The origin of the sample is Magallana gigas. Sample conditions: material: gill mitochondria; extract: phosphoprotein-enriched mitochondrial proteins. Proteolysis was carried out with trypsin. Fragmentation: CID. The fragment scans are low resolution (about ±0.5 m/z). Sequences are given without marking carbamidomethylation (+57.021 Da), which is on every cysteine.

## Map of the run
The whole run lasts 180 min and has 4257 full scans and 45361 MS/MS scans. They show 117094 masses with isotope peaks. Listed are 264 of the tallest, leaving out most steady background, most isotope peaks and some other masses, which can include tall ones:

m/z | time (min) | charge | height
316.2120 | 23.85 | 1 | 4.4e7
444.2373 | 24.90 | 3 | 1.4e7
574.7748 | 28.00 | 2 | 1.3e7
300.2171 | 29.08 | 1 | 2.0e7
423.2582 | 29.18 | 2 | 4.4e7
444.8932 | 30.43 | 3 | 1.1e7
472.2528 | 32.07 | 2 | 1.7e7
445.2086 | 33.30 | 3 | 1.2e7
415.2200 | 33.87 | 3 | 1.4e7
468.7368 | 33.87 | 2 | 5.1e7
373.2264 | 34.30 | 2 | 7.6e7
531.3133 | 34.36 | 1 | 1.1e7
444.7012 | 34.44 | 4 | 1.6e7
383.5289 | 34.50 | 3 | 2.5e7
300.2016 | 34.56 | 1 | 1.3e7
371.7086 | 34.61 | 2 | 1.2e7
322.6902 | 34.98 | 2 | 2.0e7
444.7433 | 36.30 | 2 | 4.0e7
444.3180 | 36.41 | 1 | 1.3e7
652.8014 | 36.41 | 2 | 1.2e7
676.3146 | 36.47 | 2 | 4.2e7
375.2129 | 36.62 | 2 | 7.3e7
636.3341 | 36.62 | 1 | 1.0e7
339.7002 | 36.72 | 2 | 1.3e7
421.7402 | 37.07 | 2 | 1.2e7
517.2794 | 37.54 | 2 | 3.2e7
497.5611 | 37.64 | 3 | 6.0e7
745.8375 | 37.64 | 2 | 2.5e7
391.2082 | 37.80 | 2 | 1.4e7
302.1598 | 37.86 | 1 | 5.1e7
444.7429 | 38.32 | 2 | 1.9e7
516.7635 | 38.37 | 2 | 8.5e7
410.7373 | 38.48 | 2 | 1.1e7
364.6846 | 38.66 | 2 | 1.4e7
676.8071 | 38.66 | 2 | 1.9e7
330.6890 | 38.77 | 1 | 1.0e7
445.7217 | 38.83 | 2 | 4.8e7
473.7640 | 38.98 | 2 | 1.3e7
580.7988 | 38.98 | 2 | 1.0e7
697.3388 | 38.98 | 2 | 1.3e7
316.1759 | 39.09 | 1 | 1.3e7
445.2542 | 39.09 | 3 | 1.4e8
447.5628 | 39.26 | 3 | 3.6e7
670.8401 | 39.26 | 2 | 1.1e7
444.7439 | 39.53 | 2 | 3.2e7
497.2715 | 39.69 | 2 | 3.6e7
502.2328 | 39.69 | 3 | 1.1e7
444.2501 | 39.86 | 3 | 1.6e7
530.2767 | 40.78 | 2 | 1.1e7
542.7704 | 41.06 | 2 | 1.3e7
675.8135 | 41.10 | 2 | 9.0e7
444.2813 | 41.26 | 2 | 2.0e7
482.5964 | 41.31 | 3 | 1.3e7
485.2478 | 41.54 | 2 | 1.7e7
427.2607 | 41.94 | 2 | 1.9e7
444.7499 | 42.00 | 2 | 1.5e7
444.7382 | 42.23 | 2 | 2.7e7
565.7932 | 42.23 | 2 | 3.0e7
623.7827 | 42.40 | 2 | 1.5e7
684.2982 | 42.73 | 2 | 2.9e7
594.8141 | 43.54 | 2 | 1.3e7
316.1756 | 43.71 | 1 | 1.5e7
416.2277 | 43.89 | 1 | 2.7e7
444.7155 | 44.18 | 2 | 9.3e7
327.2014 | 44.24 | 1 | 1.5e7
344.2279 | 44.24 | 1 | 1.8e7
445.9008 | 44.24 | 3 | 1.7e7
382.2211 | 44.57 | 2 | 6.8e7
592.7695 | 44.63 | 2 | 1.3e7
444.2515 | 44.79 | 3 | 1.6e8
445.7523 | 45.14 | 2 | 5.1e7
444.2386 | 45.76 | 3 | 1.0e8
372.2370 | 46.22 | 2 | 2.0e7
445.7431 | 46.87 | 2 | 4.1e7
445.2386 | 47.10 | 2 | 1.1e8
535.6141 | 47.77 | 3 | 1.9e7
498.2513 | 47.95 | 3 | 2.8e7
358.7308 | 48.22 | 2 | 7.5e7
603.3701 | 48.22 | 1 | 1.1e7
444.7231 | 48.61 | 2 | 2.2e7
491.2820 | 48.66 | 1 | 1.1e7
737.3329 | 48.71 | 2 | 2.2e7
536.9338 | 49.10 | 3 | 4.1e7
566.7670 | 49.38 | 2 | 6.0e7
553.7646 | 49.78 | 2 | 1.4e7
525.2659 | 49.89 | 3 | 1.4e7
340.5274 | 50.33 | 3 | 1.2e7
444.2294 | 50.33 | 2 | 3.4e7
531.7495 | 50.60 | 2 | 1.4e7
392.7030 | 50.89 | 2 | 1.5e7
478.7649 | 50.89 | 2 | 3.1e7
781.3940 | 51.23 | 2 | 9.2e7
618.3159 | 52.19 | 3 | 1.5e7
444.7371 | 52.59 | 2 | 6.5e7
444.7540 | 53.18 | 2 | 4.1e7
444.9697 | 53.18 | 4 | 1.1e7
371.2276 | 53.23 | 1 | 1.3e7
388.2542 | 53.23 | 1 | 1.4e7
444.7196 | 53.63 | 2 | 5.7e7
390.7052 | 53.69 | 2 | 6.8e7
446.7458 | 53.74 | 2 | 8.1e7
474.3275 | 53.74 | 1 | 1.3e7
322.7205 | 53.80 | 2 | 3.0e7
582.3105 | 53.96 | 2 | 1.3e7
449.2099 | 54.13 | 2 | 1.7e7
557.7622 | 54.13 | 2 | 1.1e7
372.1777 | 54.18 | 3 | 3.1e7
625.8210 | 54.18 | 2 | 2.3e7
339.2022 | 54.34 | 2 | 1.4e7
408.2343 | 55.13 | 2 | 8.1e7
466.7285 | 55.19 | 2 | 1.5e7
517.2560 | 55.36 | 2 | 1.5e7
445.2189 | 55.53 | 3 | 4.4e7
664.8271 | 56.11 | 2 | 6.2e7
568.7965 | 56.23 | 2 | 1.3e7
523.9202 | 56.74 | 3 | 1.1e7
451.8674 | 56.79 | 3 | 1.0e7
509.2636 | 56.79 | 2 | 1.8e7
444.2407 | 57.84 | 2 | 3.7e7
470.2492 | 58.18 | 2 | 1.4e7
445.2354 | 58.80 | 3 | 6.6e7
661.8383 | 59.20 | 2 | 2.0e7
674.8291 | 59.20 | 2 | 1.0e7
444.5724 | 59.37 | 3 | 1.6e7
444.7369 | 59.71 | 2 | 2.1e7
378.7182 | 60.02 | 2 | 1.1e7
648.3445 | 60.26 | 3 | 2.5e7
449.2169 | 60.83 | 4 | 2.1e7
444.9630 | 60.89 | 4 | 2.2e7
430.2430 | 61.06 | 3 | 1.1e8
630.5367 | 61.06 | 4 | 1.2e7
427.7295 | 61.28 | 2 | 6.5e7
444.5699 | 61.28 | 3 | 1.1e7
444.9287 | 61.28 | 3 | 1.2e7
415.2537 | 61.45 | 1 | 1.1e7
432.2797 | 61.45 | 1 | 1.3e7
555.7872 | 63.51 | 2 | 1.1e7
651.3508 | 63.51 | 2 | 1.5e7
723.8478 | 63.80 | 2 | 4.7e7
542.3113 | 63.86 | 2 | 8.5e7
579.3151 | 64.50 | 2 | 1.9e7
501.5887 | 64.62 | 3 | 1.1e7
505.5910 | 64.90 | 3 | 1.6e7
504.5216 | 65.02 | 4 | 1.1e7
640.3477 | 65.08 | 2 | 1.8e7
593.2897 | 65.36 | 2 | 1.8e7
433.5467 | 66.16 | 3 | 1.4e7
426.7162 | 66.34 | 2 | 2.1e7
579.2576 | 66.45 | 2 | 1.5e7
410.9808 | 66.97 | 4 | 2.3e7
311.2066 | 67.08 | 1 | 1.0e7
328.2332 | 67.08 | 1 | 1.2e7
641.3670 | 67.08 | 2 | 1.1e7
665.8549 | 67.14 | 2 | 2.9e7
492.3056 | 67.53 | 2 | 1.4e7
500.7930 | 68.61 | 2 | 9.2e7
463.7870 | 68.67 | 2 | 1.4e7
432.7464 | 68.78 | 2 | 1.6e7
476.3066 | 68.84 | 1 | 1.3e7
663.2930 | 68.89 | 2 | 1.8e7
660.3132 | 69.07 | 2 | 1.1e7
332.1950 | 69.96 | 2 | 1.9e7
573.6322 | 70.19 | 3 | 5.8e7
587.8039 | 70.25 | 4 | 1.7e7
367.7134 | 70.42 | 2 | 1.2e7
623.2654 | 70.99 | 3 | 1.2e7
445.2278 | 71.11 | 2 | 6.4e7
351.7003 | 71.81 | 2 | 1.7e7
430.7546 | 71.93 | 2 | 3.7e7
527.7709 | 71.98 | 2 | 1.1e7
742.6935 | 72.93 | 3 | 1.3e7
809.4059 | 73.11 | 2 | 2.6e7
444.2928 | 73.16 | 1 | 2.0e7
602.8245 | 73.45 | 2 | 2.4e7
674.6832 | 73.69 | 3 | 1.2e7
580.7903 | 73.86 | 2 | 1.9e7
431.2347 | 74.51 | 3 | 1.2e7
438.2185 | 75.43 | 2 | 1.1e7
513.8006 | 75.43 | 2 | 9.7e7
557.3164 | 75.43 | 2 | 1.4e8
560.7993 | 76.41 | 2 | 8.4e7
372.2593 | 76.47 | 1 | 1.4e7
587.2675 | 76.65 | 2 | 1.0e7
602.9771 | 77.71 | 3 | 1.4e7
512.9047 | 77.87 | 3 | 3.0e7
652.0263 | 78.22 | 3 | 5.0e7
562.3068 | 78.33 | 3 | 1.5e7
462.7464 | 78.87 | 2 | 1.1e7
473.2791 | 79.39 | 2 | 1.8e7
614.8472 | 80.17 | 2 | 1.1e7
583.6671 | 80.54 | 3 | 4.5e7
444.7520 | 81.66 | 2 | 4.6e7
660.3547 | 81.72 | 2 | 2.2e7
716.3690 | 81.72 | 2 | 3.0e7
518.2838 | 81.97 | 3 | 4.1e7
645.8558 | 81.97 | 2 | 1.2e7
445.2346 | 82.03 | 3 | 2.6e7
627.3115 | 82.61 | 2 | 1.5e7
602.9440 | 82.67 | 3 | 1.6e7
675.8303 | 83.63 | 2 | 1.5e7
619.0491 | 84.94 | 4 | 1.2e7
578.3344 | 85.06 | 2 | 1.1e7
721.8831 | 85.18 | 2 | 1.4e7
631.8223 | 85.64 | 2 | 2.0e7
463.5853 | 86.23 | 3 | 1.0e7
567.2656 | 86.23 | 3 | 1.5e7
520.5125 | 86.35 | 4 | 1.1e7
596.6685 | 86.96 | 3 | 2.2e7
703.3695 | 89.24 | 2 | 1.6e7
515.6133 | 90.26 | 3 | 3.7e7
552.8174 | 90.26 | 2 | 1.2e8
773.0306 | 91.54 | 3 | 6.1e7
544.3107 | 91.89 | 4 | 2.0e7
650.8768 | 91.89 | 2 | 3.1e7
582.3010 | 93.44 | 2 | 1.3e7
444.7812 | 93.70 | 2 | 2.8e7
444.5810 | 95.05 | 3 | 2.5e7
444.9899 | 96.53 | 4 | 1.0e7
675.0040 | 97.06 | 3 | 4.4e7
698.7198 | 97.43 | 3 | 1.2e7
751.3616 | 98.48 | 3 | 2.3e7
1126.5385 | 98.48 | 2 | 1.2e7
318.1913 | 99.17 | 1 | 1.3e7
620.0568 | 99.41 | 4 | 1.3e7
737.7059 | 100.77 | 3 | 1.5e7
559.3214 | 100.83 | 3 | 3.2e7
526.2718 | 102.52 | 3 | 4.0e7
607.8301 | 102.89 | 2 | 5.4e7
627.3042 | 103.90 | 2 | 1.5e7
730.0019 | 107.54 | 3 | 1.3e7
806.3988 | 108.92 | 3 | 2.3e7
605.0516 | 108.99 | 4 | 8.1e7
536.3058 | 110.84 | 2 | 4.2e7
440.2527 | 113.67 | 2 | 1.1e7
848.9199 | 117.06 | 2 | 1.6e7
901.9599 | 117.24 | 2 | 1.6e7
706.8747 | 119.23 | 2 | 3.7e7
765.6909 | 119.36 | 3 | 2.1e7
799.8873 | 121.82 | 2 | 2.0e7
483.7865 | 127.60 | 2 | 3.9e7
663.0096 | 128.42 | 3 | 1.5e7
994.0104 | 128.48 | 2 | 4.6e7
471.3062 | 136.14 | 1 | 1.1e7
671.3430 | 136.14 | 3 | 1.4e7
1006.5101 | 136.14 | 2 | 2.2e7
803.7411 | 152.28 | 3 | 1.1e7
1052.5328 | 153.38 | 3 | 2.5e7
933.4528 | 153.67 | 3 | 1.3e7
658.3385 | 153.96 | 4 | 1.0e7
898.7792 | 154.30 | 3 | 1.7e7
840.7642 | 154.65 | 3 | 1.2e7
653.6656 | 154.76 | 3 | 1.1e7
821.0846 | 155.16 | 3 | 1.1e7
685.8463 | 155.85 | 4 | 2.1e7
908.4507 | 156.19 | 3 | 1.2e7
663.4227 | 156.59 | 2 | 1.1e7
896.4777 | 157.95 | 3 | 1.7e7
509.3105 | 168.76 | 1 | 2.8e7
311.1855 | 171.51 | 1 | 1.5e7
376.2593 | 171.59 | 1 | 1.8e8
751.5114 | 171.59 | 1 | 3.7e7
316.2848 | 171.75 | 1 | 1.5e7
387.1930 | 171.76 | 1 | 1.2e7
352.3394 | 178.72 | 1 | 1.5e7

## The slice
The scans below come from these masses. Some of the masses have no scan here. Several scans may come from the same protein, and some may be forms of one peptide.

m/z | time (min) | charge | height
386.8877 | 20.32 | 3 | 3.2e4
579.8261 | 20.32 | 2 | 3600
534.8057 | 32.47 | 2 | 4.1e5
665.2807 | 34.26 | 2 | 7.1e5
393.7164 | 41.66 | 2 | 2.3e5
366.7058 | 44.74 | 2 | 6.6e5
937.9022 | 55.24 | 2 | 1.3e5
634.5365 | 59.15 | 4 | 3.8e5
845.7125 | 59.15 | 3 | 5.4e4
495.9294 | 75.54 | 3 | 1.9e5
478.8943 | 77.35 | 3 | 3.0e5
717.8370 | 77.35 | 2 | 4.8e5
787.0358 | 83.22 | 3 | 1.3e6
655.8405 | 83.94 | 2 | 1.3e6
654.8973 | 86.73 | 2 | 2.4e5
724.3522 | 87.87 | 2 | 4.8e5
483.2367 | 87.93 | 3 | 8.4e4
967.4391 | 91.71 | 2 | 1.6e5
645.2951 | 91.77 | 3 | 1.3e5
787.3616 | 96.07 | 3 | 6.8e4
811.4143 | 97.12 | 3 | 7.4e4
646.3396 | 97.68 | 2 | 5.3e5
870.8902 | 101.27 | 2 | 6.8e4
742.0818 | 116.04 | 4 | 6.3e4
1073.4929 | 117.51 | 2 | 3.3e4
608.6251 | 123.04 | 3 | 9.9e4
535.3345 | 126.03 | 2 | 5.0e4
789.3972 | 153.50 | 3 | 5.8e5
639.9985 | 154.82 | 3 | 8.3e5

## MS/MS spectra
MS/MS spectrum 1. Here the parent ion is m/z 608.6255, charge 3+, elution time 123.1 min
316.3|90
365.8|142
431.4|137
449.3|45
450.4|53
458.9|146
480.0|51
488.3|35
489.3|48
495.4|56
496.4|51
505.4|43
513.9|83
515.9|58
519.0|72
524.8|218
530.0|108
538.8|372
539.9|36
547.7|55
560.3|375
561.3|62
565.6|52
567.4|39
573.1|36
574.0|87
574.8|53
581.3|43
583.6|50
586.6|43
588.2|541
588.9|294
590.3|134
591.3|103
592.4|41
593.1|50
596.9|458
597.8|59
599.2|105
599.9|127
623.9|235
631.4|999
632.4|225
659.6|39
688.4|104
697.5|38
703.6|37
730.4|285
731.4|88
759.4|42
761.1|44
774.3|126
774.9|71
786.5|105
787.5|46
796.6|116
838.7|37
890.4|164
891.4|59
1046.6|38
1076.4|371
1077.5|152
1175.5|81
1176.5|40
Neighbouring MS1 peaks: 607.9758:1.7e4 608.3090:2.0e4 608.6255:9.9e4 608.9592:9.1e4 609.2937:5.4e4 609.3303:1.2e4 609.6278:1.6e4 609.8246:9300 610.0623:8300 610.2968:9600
Top hit: EFDDKSWWVAELNGK
Est. probability: 99%
Protein: Src kinase-associated phosphoprotein 2 (A0A8W8JQR1, Magallana gigas)
Fragment ions: {"y6 2+": 316.3, "y7 2+": 365.8, "y4": 431.4, "y8 2+": 458.9, "b8-H2O 2+": 538.8, "b8 2+": 547.7, "y5": 560.3, "y5 isotope": 561.3, "b9-H2O 2+": 588.2, "b9 2+": 596.9, "b10-H2O 2+": 623.9, "y6": 631.4, "y6 isotope": 632.4, "y11 2+": 659.6, "b11-H2O 2+": 688.4, "b11 2+": 697.5, "y7": 730.4, "y7 isotope": 731.4, "y13 2+": 774.3, "b7-H2O": 890.4, "b8-H2O": 1076.4, "b8-H2O isotope": 1077.5, "b9-H2O": 1175.5, "b9-H2O isotope": 1176.5}

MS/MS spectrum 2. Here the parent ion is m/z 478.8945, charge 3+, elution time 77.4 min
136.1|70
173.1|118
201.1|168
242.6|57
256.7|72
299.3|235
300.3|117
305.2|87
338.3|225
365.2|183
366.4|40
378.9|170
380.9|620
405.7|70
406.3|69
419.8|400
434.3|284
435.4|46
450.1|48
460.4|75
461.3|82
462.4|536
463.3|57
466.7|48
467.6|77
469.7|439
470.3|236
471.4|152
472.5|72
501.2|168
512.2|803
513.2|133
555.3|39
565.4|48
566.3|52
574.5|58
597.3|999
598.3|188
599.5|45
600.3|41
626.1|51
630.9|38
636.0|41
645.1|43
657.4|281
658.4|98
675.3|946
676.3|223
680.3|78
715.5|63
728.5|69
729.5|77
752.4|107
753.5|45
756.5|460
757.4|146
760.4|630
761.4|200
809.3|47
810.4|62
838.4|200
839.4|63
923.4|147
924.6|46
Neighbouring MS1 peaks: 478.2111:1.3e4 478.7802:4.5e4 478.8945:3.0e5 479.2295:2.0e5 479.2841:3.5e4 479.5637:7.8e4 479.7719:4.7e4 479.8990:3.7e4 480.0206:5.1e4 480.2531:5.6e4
Top hit: HNIFYYYESAK
Est. probability: 99%
Protein: Src kinase-associated phosphoprotein 2 (A0A8W8JQR1, Magallana gigas)
Fragment ions: {"imm Y": 136.1, "y2-NH3": 201.1, "b4 2+": 256.7, "y5 2+": 299.3, "y3": 305.2, "b5 2+": 338.3, "b3": 365.2, "y6 2+": 380.9, "b6 2+": 419.8, "y4": 434.3, "y4 isotope": 435.4, "y7 2+": 462.4, "b7 2+": 501.2, "b4": 512.2, "b4 isotope": 513.2, "y5": 597.3, "y5 isotope": 598.3, "b5": 675.3, "b5 isotope": 676.3, "y6": 760.4, "y6 isotope": 761.4, "b6": 838.4, "b6 isotope": 839.4, "y7": 923.4, "y7 isotope": 924.6}

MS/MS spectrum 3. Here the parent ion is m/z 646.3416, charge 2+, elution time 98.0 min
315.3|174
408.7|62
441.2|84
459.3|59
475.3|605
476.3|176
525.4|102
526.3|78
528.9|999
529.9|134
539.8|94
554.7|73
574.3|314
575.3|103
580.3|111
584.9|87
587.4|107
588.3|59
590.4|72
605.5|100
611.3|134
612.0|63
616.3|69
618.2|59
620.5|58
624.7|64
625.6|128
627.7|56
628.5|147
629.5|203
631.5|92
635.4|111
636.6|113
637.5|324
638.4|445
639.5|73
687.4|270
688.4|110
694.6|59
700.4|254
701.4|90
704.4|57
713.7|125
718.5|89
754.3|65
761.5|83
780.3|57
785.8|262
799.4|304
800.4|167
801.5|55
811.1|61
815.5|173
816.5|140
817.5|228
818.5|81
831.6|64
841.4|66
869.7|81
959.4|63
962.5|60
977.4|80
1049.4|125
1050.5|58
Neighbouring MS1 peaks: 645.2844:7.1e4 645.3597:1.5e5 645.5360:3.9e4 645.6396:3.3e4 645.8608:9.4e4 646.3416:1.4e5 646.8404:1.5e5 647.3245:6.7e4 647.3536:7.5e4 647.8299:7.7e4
Top hit: ELSFQLVCPAK
Est. probability: 99%
Protein: Src kinase-associated phosphoprotein 2 (A0A8W8JQR1, Magallana gigas)
Fragment ions: {"y3": 315.3, "b4-H2O": 459.3, "y4": 475.3, "y4 isotope": 476.3, "y9 2+": 525.4, "y5": 574.3, "y5 isotope": 575.3, "b5-H2O": 587.4, "b5": 605.5, "parent-H2O 2+": 637.5, "y6": 687.4, "y6 isotope": 688.4, "b6-H2O": 700.4, "b6": 718.5, "b7-H2O": 799.4, "y7": 815.5, "b7": 817.5, "b7 isotope": 818.5, "y8": 962.5, "b8": 977.4, "y9": 1049.4, "y9 isotope": 1050.5}

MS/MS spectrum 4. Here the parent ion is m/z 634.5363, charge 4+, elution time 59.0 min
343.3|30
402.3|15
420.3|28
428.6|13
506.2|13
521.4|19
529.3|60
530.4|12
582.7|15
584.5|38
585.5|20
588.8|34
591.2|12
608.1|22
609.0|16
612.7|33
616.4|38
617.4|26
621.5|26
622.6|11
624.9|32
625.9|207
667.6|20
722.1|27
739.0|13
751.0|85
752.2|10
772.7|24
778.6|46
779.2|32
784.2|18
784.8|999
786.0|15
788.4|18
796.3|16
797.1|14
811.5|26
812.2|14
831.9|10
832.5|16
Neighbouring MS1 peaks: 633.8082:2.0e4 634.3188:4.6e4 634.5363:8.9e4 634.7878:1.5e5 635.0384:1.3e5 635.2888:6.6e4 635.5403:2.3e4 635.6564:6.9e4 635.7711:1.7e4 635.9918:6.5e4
Top hit: AITSYEHAADYYKGEESNSSANK
Est. probability: 90%
Protein: Alpha-soluble NSF attachment protein (CGI_10011129, K1P541, Magallana gigas)
Fragment ions: {"y20 3+": 751.0, "y21 3+": 784.8}

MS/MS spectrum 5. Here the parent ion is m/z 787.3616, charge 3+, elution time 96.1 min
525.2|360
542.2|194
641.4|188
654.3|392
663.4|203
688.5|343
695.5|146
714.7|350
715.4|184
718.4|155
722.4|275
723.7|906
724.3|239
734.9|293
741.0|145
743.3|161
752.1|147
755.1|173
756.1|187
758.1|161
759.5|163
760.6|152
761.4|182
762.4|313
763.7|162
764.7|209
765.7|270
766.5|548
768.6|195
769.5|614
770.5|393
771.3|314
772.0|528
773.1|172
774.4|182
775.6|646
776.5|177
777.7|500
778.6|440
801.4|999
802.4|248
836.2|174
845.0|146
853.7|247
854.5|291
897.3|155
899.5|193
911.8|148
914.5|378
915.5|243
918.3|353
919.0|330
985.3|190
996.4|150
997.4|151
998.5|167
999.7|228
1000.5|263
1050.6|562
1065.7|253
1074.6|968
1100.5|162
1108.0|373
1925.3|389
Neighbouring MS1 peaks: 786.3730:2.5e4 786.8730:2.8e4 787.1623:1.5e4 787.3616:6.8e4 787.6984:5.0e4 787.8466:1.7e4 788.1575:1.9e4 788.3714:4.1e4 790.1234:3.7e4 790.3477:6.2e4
Top hit: VLN(+0.98)SNKEEESEDAIFEYTNK
Est. probability: 50%
Also possible: VLNSN(+0.98)KEEESEDAIFEYTNK (40%)
Protein: Ribosome-recycling factor, mitochondrial (A0A8W8L9J6, Magallana gigas)
Fragment ions (top candidate): {"y4": 525.2, "y5": 654.3, "b12 2+": 688.5, "y12 2+ or b13 2+": 723.7, "y6": 801.4, "y6 isotope": 802.4, "b15-H2O 2+": 845.0, "b15 2+": 853.7, "b8-H2O or y7-NH3": 897.3, "y7": 914.5, "b16 2+": 918.3, "y8": 985.3, "b18 2+": 1050.6, "y18 2+": 1074.6, "y9": 1100.5}

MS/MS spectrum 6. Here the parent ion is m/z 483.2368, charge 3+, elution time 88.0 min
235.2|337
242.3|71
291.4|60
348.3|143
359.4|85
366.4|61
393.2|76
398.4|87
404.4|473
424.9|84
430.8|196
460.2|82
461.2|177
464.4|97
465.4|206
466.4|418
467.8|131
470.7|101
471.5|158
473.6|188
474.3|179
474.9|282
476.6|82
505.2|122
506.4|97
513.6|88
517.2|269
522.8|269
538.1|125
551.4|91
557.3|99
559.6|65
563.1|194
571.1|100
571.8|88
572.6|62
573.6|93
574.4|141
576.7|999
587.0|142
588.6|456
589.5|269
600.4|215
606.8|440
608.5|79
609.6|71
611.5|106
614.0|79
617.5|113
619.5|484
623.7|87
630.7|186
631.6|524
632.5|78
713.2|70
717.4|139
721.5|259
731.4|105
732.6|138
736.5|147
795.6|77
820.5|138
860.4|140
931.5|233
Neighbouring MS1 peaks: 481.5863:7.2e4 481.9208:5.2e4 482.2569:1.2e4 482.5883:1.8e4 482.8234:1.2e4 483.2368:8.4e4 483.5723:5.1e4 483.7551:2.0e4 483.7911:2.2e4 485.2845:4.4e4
Top hit: IIDEEMEAIGAEK
Est. probability: 99%
Protein: Probable proline--tRNA ligase, mitochondrial (CGI_10019275, K1RN82, Magallana gigas)
Fragment ions: {"y7 2+": 359.4, "b6 2+": 366.4, "y4": 404.4, "y8 2+": 424.9, "b7 2+": 430.8, "b8 2+": 466.4, "b4": 471.5, "y5": 517.2, "b9 2+": 522.8, "b10 2+": 551.4, "b11 2+": 587.0, "y6": 588.6, "b5": 600.4, "y11 2+": 611.5, "y7": 717.4, "b6": 731.4, "b7": 860.4, "b8": 931.5}

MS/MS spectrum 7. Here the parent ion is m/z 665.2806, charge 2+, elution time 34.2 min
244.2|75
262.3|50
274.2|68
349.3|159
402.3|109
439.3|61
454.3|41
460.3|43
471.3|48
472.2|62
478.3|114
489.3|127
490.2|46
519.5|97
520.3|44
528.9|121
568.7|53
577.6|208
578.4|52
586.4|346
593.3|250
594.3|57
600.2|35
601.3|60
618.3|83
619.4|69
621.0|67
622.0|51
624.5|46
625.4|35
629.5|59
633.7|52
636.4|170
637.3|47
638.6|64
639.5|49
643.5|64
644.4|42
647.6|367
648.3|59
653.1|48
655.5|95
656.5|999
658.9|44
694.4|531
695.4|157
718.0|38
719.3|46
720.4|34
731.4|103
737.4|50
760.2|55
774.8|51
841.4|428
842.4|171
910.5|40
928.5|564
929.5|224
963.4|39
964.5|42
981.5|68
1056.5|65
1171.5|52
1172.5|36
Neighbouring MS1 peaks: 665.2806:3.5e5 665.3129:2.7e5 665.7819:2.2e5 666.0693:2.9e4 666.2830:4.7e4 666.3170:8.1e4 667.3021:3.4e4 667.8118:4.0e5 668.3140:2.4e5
Top hit: SADQSFTDESSR
Est. probability: 99%
Protein: Src kinase-associated phosphoprotein 2 (A0A8W8JQR1, Magallana gigas)
Fragment ions: {"y2-H2O": 244.2, "y2": 262.3, "b3": 274.2, "y3": 349.3, "b4": 402.3, "y4-H2O": 460.3, "b5-H2O": 471.3, "b5-NH3": 472.2, "y4": 478.3, "b5": 489.3, "b5 isotope": 490.2, "y9 2+": 528.9, "y10-H2O 2+": 577.6, "y10 2+": 586.4, "y5": 593.3, "y5 isotope": 594.3, "b6-H2O": 618.3, "b6": 636.4, "b6 isotope": 637.3, "parent-H2O 2+": 656.5, "y6": 694.4, "y6 isotope": 695.4, "b7-H2O": 719.3, "b7": 737.4, "y7": 841.4, "y7 isotope": 842.4, "y8-H2O": 910.5, "y8": 928.5, "y8 isotope": 929.5, "b9-H2O": 963.4, "b9-NH3": 964.5, "b9": 981.5, "y9": 1056.5, "y10": 1171.5, "y10 isotope": 1172.5}

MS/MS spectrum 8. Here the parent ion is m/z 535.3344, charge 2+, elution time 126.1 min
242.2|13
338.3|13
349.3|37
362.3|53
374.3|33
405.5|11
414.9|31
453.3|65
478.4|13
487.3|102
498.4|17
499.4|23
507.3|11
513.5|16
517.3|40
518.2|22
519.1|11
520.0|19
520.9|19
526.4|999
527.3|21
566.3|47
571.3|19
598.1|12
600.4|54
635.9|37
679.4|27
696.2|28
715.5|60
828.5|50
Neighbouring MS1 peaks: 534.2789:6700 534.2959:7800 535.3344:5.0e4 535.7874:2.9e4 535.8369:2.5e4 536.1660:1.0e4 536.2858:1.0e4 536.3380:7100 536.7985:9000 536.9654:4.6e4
Top hit: QILDILNLK
Est. probability: 98%
Protein: Poly [ADP-ribose] polymerase (A0A8W8JII7, Magallana gigas)
Fragment ions: {"y3": 374.3, "y7 2+": 414.9, "b4-NH3": 453.3, "y4": 487.3, "parent-H2O 2+": 526.4, "b5-NH3": 566.3, "y5": 600.4, "b6-NH3": 679.4, "y6": 715.5, "y7": 828.5}

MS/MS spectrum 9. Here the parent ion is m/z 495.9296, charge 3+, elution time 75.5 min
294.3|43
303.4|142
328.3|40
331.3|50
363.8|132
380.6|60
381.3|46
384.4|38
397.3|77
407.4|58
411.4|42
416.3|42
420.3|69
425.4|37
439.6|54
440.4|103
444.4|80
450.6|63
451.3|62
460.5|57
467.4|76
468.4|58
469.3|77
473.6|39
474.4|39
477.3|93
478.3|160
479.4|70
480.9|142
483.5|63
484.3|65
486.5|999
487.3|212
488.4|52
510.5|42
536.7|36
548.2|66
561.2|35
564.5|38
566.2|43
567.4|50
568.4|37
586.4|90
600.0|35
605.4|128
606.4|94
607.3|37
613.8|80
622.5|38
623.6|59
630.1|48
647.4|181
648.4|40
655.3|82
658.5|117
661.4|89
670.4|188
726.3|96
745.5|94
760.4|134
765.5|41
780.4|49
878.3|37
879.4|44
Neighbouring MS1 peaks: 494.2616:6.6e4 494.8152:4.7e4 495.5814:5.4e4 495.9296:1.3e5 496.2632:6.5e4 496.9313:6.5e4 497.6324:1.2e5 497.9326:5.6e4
Top hit: KADPNEAINCLLK
Est. probability: 99%
Protein: Alpha-soluble NSF attachment protein (CGI_10011129, K1P541, Magallana gigas)
Fragment ions: {"b7 2+": 363.8, "b9 2+": 477.3, "y8 2+": 480.9, "y10 2+": 586.4, "b11 2+": 613.8, "y5": 647.4, "y5 isotope": 648.4, "b6": 655.3, "b12-H2O 2+": 661.4, "b12 2+ or y12-H2O 2+": 670.4, "b7": 726.3, "y6": 760.4}

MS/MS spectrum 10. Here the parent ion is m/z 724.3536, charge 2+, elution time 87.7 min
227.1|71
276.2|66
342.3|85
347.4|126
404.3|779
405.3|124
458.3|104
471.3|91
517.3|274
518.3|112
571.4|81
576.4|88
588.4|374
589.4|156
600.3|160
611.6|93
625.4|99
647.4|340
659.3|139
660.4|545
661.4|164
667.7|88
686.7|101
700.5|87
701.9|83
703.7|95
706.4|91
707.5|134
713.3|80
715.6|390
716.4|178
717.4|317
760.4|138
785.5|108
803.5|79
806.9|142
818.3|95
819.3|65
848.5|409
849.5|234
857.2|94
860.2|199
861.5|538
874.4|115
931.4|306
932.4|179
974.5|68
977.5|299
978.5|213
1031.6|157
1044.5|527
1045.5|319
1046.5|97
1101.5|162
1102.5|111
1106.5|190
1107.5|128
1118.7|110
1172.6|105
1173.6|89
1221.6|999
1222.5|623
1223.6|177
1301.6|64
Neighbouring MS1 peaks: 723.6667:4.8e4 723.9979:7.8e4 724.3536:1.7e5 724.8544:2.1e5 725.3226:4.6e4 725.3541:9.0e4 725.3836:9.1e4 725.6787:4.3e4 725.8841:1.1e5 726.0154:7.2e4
The same neutral mass as scan 6, at another charge and at about the same time. The peaks in common include scan 6's b4, b5, b8, y4, y5, y6 and y7.
Top hit: IIDEEMEAIGAEK
Est. probability: 99%
Protein: Probable proline--tRNA ligase, mitochondrial (CGI_10019275, K1RN82, Magallana gigas)
Fragment ions: {"b2": 227.1, "y2": 276.2, "b3": 342.3, "y3": 347.4, "y4": 404.3, "y4 isotope": 405.3, "b4": 471.3, "y5": 517.3, "y5 isotope": 518.3, "y6-NH3": 571.4, "y6": 588.4, "y6 isotope": 589.4, "b5": 600.3, "b6-H2O": 713.3, "parent-H2O 2+": 715.6, "y7": 717.4, "y8": 848.5, "y8 isotope": 849.5, "b8": 931.4, "b8 isotope": 932.4, "y9": 977.5, "y9 isotope": 978.5, "b9": 1044.5, "b9 isotope": 1045.5, "b10": 1101.5, "b10 isotope": 1102.5, "y10": 1106.5, "y10 isotope": 1107.5, "b11": 1172.6, "b11 isotope": 1173.6, "y11": 1221.6, "y11 isotope": 1222.5, "b12": 1301.6}

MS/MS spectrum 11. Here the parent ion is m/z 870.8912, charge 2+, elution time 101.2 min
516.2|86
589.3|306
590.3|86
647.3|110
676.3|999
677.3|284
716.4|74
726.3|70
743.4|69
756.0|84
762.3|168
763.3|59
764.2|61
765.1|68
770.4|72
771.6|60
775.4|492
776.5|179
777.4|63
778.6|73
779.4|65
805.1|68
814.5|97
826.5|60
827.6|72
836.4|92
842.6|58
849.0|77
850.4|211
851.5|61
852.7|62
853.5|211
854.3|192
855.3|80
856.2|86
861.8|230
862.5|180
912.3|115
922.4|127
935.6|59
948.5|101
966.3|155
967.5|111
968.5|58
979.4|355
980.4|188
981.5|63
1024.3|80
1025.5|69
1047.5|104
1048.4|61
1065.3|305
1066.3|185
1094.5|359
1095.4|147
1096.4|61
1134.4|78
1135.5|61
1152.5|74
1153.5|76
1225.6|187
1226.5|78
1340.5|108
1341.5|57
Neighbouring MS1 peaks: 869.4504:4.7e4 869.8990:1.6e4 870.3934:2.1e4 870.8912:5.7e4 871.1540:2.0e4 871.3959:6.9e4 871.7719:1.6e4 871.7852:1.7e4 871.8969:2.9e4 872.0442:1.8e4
Top hit: IADTDMDGFVSGDEIR
Est. probability: 99%
Protein: Epidermal growth factor receptor substrate 15-like 1 (A0A8W8NHN6, Magallana gigas)
Fragment ions: {"b5": 516.2, "y5": 589.3, "y5 isotope": 590.3, "b6": 647.3, "y6": 676.3, "y6 isotope": 677.3, "b7": 762.3, "b7 isotope": 763.3, "y7": 775.4, "y7 isotope": 776.5, "y15 2+": 814.5, "parent-H2O 2+": 861.8, "y8": 922.4, "b9": 966.3, "b9 isotope": 967.5, "y9": 979.4, "y9 isotope": 980.4, "b10-H2O": 1047.5, "b10": 1065.3, "b10 isotope": 1066.3, "y10": 1094.5, "y10 isotope": 1095.4, "b11-H2O": 1134.4, "b11-H2O isotope": 1135.5, "b11": 1152.5, "y11": 1225.6, "y11 isotope": 1226.5, "y12": 1340.5, "y12 isotope": 1341.5}

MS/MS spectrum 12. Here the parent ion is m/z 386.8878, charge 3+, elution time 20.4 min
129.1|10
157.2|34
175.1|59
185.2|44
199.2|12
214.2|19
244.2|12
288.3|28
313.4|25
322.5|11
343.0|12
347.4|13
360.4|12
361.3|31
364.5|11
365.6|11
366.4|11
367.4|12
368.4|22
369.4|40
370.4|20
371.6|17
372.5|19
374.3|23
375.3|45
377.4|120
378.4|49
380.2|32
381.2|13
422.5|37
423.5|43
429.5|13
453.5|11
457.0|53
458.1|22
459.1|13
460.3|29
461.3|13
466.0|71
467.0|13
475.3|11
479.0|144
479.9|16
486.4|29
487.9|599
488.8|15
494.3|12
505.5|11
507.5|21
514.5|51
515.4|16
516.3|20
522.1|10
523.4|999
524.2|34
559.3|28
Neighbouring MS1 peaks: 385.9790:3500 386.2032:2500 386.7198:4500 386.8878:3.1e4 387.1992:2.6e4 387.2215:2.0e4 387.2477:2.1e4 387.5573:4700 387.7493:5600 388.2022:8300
Top hit: IAENSKEVIR
Est. probability: 99%
Protein: Ribosome-recycling factor, mitochondrial (A0A8W8L9J6, Magallana gigas)
Fragment ions: {"y1": 175.1, "b2": 185.2, "y2": 288.3, "y7 2+": 423.5, "y8-H2O 2+": 479.0, "y8 2+": 487.9, "y9 2+": 523.4}

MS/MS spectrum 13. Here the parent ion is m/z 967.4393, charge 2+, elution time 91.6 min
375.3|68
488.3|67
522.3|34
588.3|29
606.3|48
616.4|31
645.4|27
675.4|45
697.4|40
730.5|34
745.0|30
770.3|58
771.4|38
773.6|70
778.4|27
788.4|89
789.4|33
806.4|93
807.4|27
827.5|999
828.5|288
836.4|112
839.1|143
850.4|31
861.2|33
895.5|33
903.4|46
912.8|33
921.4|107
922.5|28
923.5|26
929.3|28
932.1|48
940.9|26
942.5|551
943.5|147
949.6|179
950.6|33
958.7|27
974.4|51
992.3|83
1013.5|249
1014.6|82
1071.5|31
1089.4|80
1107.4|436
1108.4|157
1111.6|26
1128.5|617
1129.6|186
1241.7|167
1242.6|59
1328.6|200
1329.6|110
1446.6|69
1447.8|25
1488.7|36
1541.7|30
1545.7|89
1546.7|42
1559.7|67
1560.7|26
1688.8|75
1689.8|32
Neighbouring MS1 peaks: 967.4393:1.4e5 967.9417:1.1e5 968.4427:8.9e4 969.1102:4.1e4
Top hit: GSLMGCSIDADPNQLEAR
Est. probability: 99%
Protein: Calpain-A (CGI_10026186, K1Q056, Magallana gigas)
Fragment ions: {"y3": 375.3, "y4": 488.3, "b6-H2O": 588.3, "b6": 606.3, "y5": 616.4, "b7-H2O": 675.4, "y6": 730.5, "y13 2+": 745.0, "y14 2+": 773.6, "a8": 778.4, "b8-H2O": 788.4, "b8-H2O isotope": 789.4, "b8": 806.4, "b8 isotope": 807.4, "y7": 827.5, "y7 isotope": 828.5, "y15 2+": 839.1, "y16 2+": 895.5, "b9-H2O": 903.4, "b9": 921.4, "b9 isotope": 922.5, "y8": 942.5, "y8 isotope": 943.5, "b10-H2O": 974.4, "b10": 992.3, "y9": 1013.5, "y9 isotope": 1014.6, "b11-H2O": 1089.4, "b11": 1107.4, "b11 isotope": 1108.4, "y10": 1128.5, "y10 isotope": 1129.6, "y11": 1241.7, "y11 isotope": 1242.6, "y12": 1328.6, "y12 isotope": 1329.6, "b14": 1446.6, "b14 isotope": 1447.8, "y13": 1488.7, "b15-H2O": 1541.7, "y14": 1545.7, "y14 isotope": 1546.7, "b15": 1559.7, "b15 isotope": 1560.7, "b16": 1688.8, "b16 isotope": 1689.8}

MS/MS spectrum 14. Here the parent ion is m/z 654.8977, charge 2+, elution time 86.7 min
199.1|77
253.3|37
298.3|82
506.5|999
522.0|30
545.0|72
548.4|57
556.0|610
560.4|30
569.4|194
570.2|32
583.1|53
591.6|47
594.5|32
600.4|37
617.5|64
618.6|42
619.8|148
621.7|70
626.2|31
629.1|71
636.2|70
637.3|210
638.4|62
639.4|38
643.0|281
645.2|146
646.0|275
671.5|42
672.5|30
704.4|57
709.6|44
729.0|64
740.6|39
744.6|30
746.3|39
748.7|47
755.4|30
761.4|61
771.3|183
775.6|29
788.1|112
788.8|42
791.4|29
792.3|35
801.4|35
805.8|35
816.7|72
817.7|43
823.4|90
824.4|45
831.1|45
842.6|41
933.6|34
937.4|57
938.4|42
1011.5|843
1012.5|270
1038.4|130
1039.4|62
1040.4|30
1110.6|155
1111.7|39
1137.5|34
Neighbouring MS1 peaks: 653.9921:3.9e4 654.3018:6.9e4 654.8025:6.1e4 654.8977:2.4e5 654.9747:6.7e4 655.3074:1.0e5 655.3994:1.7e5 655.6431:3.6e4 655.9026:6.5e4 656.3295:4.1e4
Top hit: VVVPNEAGLAVLK
Est. probability: 90%
Protein: Heat shock 70 kDa protein 12B (A0A8W8KW17, Magallana gigas)
Fragment ions: {"b2": 199.1, "b3": 298.3, "y10 2+": 506.5, "y11 2+": 556.0, "y6": 600.4, "parent-H2O 2+": 646.0, "y7": 671.5, "y10": 1011.5, "y10 isotope": 1012.5, "y11": 1110.6, "y11 isotope": 1111.7}

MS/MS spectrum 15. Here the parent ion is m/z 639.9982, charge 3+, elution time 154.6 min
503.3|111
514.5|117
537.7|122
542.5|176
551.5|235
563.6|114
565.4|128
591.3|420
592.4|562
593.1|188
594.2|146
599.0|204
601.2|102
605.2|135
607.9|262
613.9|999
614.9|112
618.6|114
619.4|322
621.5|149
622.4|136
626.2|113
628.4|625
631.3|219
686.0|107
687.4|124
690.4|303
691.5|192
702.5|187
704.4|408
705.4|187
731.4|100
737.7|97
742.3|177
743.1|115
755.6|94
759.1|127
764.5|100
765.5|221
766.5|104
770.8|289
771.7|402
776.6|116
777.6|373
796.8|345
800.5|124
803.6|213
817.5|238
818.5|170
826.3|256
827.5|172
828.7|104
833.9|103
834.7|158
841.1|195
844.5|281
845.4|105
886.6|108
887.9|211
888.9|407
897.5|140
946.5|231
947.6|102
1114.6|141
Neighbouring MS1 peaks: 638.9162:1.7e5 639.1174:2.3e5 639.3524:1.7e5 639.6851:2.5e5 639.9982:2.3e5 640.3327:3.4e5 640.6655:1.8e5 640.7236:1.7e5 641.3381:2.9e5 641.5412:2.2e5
Top hit: (+42.01)-TSFHESIKELISEVEK
Est. probability: 99%
Protein: a variant or close relative of Src kinase-associated phosphoprotein 2 (A0A8W8JQR1, Magallana gigas)
Fragment ions: {"b9 2+": 551.5, "y5": 591.3, "y15 3+": 592.4, "b10 2+": 607.9, "y6-NH3": 687.4, "y12 2+": 702.5, "y6": 704.4, "y6 isotope": 705.4, "b6": 731.4, "y7": 817.5, "b7 or y14 2+": 844.5, "b15 2+": 886.6, "y8": 946.5, "y8 isotope": 947.6}

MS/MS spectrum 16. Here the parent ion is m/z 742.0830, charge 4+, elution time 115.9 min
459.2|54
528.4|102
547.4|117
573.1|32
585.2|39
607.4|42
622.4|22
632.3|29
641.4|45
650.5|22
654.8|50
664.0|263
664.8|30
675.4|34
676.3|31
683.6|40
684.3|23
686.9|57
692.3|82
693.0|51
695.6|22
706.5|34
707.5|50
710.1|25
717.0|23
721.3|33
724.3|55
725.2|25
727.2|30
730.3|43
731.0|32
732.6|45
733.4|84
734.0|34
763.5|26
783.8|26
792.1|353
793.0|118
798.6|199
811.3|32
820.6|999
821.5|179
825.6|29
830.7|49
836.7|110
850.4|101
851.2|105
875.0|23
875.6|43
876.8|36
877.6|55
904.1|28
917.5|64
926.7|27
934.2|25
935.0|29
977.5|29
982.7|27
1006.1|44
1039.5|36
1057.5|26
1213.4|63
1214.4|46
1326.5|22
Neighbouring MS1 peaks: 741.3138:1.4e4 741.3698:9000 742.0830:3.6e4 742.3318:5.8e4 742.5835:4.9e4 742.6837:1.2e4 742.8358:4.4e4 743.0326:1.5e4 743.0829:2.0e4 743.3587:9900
Top hit: unknown

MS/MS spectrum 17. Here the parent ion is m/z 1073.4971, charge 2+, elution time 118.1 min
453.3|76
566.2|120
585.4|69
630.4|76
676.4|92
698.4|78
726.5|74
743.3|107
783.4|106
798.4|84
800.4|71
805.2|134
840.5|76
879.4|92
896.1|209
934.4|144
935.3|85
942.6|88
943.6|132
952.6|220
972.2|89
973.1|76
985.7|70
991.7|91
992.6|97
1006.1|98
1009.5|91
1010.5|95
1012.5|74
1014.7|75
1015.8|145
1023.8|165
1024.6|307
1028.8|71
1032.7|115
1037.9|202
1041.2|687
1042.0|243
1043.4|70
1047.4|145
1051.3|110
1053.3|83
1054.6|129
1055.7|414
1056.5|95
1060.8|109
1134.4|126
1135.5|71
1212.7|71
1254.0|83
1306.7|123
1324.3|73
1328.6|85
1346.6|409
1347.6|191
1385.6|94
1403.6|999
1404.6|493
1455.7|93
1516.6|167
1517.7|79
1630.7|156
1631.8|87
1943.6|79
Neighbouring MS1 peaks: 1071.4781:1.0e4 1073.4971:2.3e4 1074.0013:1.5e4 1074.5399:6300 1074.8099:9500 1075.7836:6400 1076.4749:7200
Top hit: LEICNLGPDSLEEDELDGK
Est. probability: 99%
Protein: Calpain-A (CGI_10026186, K1Q056, Magallana gigas)
Fragment ions: {"b5": 630.4, "y6": 676.4, "b6": 743.3, "b7-NH3": 783.4, "b7": 800.4, "y7": 805.2, "b8-H2O": 879.4, "y16 2+": 896.1, "y8": 934.4, "y8 isotope": 935.3, "y17-H2O 2+": 943.6, "y17 2+": 952.6, "b9": 1012.5, "y9": 1047.4, "y10": 1134.4, "y10 isotope": 1135.5, "b11": 1212.7, "y12-H2O": 1328.6, "y12": 1346.6, "y12 isotope": 1347.6, "y13-H2O": 1385.6, "y13": 1403.6, "y13 isotope": 1404.6, "y14": 1516.6, "y14 isotope": 1517.7, "y15": 1630.7, "y15 isotope": 1631.8}

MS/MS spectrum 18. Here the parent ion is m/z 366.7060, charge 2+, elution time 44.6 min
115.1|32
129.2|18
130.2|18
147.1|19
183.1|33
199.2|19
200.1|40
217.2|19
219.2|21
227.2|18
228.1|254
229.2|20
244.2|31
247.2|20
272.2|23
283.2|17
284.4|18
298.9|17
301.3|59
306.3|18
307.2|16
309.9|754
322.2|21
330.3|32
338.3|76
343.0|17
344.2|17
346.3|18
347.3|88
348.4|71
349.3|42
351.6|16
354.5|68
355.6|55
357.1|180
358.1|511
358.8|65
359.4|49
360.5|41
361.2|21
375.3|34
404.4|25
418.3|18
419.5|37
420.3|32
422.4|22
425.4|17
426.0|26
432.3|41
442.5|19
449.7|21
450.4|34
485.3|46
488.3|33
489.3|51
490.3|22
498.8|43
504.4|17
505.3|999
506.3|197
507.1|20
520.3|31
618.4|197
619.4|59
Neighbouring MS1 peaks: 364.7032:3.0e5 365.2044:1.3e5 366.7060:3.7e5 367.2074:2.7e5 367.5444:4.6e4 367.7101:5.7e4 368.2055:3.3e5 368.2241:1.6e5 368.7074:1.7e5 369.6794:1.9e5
Top hit: GGLFGGPK
Est. probability: 99%
Protein: Src kinase-associated phosphoprotein 2 (A0A8W8JQR1, Magallana gigas)
Fragment ions: {"b2": 115.1, "a3": 200.1, "b3": 228.1, "y2": 244.2, "y6 2+": 309.9, "b4-H2O": 357.1, "b4": 375.3, "b5": 432.3, "y5-NH3": 488.3, "b6": 489.3, "b6 isotope": 490.3, "y5": 505.3, "y5 isotope": 506.3, "y6": 618.4, "y6 isotope": 619.4}

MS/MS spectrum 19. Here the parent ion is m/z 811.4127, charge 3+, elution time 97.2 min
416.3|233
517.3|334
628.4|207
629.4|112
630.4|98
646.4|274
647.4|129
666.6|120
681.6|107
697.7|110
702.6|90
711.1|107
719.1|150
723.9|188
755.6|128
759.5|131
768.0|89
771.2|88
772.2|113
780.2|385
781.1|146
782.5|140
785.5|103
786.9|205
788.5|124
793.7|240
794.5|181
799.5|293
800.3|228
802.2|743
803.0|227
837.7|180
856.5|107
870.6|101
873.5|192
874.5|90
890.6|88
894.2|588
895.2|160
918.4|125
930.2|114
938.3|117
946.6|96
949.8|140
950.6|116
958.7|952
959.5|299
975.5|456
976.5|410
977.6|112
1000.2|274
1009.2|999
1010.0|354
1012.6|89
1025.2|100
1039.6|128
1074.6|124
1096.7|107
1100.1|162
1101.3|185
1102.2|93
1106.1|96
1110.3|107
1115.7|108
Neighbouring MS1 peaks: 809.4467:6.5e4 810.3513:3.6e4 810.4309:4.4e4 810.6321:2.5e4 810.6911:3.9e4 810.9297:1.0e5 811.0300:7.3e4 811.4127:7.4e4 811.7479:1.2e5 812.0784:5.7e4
Top hit: NVTLRPSTAVYEDLNIETPDGK
Est. probability: 99%
Protein: Ribosome-recycling factor, mitochondrial (A0A8W8L9J6, Magallana gigas)
Fragment ions: {"y4": 416.3, "y5": 517.3, "y6-H2O": 628.4, "y6-H2O isotope": 629.4, "y6": 646.4, "y6 isotope": 647.4, "b12 2+": 666.6, "b13 2+": 723.9, "y7": 759.5, "b14 2+": 780.2, "y14 2+": 782.5, "b15 2+": 837.7, "y8-NH3": 856.5, "y8": 873.5, "y8 isotope": 874.5, "b16 2+": 894.2, "b17 2+": 958.7, "b18 2+": 1009.2, "b10": 1039.6, "y20 2+": 1110.3}

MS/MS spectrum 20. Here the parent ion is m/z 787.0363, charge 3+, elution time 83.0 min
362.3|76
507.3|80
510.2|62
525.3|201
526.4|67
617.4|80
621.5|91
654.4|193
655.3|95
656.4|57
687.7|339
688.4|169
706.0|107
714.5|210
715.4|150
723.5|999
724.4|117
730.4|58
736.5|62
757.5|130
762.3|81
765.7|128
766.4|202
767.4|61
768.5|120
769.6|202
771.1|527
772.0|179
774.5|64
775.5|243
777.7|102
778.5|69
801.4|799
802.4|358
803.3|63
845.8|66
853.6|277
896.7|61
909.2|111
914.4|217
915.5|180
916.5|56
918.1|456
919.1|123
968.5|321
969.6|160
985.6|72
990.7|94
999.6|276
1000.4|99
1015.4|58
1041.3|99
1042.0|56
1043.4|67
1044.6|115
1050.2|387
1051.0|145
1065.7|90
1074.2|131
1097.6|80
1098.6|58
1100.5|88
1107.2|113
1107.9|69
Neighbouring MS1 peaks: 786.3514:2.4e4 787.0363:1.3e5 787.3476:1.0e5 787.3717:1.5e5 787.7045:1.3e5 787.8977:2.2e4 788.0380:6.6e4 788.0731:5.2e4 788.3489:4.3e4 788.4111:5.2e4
Top hit: VLNSNKEEESEDAIFEYTNK
Est. probability: 99%
Protein: Ribosome-recycling factor, mitochondrial (A0A8W8L9J6, Magallana gigas)
Fragment ions: {"y3": 362.3, "y4-H2O": 507.3, "b5-H2O": 510.2, "y4": 525.3, "y4 isotope": 526.4, "b11-H2O 2+": 621.5, "y5": 654.4, "y5 isotope": 655.3, "b12 2+": 687.7, "b13-H2O 2+ or y12-H2O 2+": 714.5, "y12 2+ or b13 2+": 723.5, "b14-H2O 2+": 771.1, "y6": 801.4, "y6 isotope": 802.4, "b15 2+": 853.6, "y7 or b8": 914.4, "b16 2+": 918.1, "y8": 985.6, "b17 2+": 999.6, "b9": 1043.4, "b18 2+": 1050.2, "y18 2+": 1074.2, "y9": 1100.5, "b19 2+": 1107.2}

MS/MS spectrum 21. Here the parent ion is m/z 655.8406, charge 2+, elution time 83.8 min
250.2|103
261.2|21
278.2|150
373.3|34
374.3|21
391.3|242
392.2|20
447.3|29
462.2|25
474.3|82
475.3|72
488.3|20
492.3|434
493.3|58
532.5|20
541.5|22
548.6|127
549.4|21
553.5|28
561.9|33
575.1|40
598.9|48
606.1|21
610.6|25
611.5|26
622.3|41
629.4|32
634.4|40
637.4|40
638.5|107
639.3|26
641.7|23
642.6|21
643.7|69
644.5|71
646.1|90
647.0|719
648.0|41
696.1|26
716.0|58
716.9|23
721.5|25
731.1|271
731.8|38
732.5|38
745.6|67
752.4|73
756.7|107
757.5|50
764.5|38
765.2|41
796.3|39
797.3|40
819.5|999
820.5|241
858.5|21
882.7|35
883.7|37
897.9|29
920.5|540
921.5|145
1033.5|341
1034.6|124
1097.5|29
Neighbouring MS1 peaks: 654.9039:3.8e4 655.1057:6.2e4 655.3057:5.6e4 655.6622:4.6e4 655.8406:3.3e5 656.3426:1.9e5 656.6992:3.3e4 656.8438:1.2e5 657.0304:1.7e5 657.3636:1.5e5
Top hit: NYLTPAYELAR
Est. probability: 99%
Protein: Src kinase-associated phosphoprotein 2 (A0A8W8JQR1, Magallana gigas)
Fragment ions: {"a2": 250.2, "b2-NH3": 261.2, "b2": 278.2, "b3-H2O": 373.3, "b3": 391.3, "b3 isotope": 392.2, "b4-H2O": 474.3, "y4": 488.3, "b4": 492.3, "b4 isotope": 493.3, "y10 2+": 598.9, "y5-NH3": 634.4, "parent-H2O 2+": 647.0, "y7": 819.5, "y7 isotope": 820.5, "y8": 920.5, "y8 isotope": 921.5, "y9": 1033.5, "y9 isotope": 1034.6}

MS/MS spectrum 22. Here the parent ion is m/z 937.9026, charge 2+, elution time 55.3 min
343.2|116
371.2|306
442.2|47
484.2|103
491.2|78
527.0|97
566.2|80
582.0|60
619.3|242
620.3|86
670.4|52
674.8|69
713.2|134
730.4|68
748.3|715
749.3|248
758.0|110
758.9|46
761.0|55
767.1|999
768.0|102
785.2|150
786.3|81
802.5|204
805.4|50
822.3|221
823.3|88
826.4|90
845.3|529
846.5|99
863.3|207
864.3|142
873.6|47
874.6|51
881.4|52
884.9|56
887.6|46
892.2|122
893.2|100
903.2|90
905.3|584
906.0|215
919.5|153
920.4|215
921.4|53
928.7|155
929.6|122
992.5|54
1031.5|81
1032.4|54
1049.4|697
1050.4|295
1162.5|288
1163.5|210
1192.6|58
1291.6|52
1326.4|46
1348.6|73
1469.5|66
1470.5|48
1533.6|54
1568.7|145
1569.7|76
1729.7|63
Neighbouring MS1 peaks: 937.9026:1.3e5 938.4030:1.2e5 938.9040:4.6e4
Top hit: (-17.03)-QCAPSGEIGEDEGRVCK
Est. probability: 99%
Protein: Protein sleepless (CGI_10010860, K1PQY0, Magallana gigas)
Fragment ions: {"b3": 343.2, "b6-H2O": 566.2, "y10 2+": 582.0, "y5": 619.3, "y5 isotope": 620.3, "y12 2+": 674.8, "b7": 713.2, "y6-H2O": 730.4, "y6": 748.3, "y6 isotope": 749.3, "y14-H2O 2+": 758.0, "y14 2+": 767.1, "y15 2+": 802.5, "b8": 826.4, "y7-H2O": 845.3, "y7-H2O isotope": 846.5, "y7": 863.3, "y7 isotope": 864.3, "parent-H2O 2+": 928.7, "y8": 992.5, "y9-H2O": 1031.5, "y9": 1049.4, "y9 isotope": 1050.4, "y10": 1162.5, "y10 isotope": 1163.5, "y11": 1291.6, "y12": 1348.6, "b14": 1469.5, "b14 isotope": 1470.5, "b15": 1568.7, "b15 isotope": 1569.7}

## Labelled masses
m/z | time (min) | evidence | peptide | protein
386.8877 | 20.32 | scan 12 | IAENSKEVIR | Ribosome-recycling factor, mitochondrial (A0A8W8L9J6)
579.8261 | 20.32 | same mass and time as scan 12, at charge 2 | IAENSKEVIR | Ribosome-recycling factor, mitochondrial (A0A8W8L9J6)
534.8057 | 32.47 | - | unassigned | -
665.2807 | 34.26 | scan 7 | SADQSFTDESSR | Src kinase-associated phosphoprotein 2 (A0A8W8JQR1)
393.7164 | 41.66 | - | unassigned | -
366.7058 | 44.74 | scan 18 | GGLFGGPK | Src kinase-associated phosphoprotein 2 (A0A8W8JQR1)
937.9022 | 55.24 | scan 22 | (-17.03)-QCAPSGEIGEDEGRVCK | Protein sleepless (K1PQY0)
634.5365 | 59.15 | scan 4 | AITSYEHAADYYKGEESNSSANK | Alpha-soluble NSF attachment protein (K1P541)
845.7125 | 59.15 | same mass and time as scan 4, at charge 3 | AITSYEHAADYYKGEESNSSANK | Alpha-soluble NSF attachment protein (K1P541)
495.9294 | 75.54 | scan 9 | KADPNEAINCLLK | Alpha-soluble NSF attachment protein (K1P541)
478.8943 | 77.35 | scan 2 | HNIFYYYESAK | Src kinase-associated phosphoprotein 2 (A0A8W8JQR1)
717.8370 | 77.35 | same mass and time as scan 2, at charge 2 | HNIFYYYESAK | Src kinase-associated phosphoprotein 2 (A0A8W8JQR1)
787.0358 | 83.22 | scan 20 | VLNSNKEEESEDAIFEYTNK | Ribosome-recycling factor, mitochondrial (A0A8W8L9J6)
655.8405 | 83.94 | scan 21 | NYLTPAYELAR | Src kinase-associated phosphoprotein 2 (A0A8W8JQR1)
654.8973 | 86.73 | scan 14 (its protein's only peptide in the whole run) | VVVPNEAGLAVLK | Heat shock 70 kDa protein 12B (A0A8W8KW17) (rests on one peptide)
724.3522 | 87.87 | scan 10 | IIDEEMEAIGAEK | Probable proline--tRNA ligase, mitochondrial (K1RN82)
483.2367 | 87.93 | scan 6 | IIDEEMEAIGAEK | Probable proline--tRNA ligase, mitochondrial (K1RN82)
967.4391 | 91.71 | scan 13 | GSLMGCSIDADPNQLEAR | Calpain-A (K1Q056)
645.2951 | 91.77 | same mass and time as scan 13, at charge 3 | GSLMGCSIDADPNQLEAR | Calpain-A (K1Q056)
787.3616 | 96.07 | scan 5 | VLN(+0.98)SNKEEESEDAIFEYTNK (site uncertain) | Ribosome-recycling factor, mitochondrial (A0A8W8L9J6)
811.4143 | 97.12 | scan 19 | NVTLRPSTAVYEDLNIETPDGK | Ribosome-recycling factor, mitochondrial (A0A8W8L9J6)
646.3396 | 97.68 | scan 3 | ELSFQLVCPAK | Src kinase-associated phosphoprotein 2 (A0A8W8JQR1)
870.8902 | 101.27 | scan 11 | IADTDMDGFVSGDEIR | Epidermal growth factor receptor substrate 15-like 1 (A0A8W8NHN6)
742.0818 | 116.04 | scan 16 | unassigned | -
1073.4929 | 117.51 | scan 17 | LEICNLGPDSLEEDELDGK | Calpain-A (K1Q056)
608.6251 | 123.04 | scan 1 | EFDDKSWWVAELNGK | Src kinase-associated phosphoprotein 2 (A0A8W8JQR1)
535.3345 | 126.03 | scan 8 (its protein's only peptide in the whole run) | QILDILNLK | Poly [ADP-ribose] polymerase (A0A8W8JII7) (rests on one peptide)
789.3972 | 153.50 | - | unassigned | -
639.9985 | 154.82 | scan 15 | (+42.01)-TSFHESIKELISEVEK | a variant or close relative of Src kinase-associated phosphoprotein 2 (A0A8W8JQR1)

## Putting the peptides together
- Scans 1, 2, 3, 7, 15, 18 and 21: 7 peptides of Src kinase-associated phosphoprotein 2 (A0A8W8JQR1, Magallana gigas) or of its close relatives.
- Scans 4 and 9: 2 peptides of Alpha-soluble NSF attachment protein (CGI_10011129, K1P541, Magallana gigas). These scans cover residues 93-105 and 140-162 of its 292 residues.
- Scans 5, 12, 19 and 20: 3 peptides of Ribosome-recycling factor, mitochondrial (A0A8W8L9J6, Magallana gigas). These scans cover residues 138-159, 230-239 and 248-267 of its 292 residues.
- Scans 13 and 17: 2 peptides of Calpain-A (CGI_10026186, K1Q056, Magallana gigas). These scans cover residues 385-402 and 493-511 of its 1011 residues.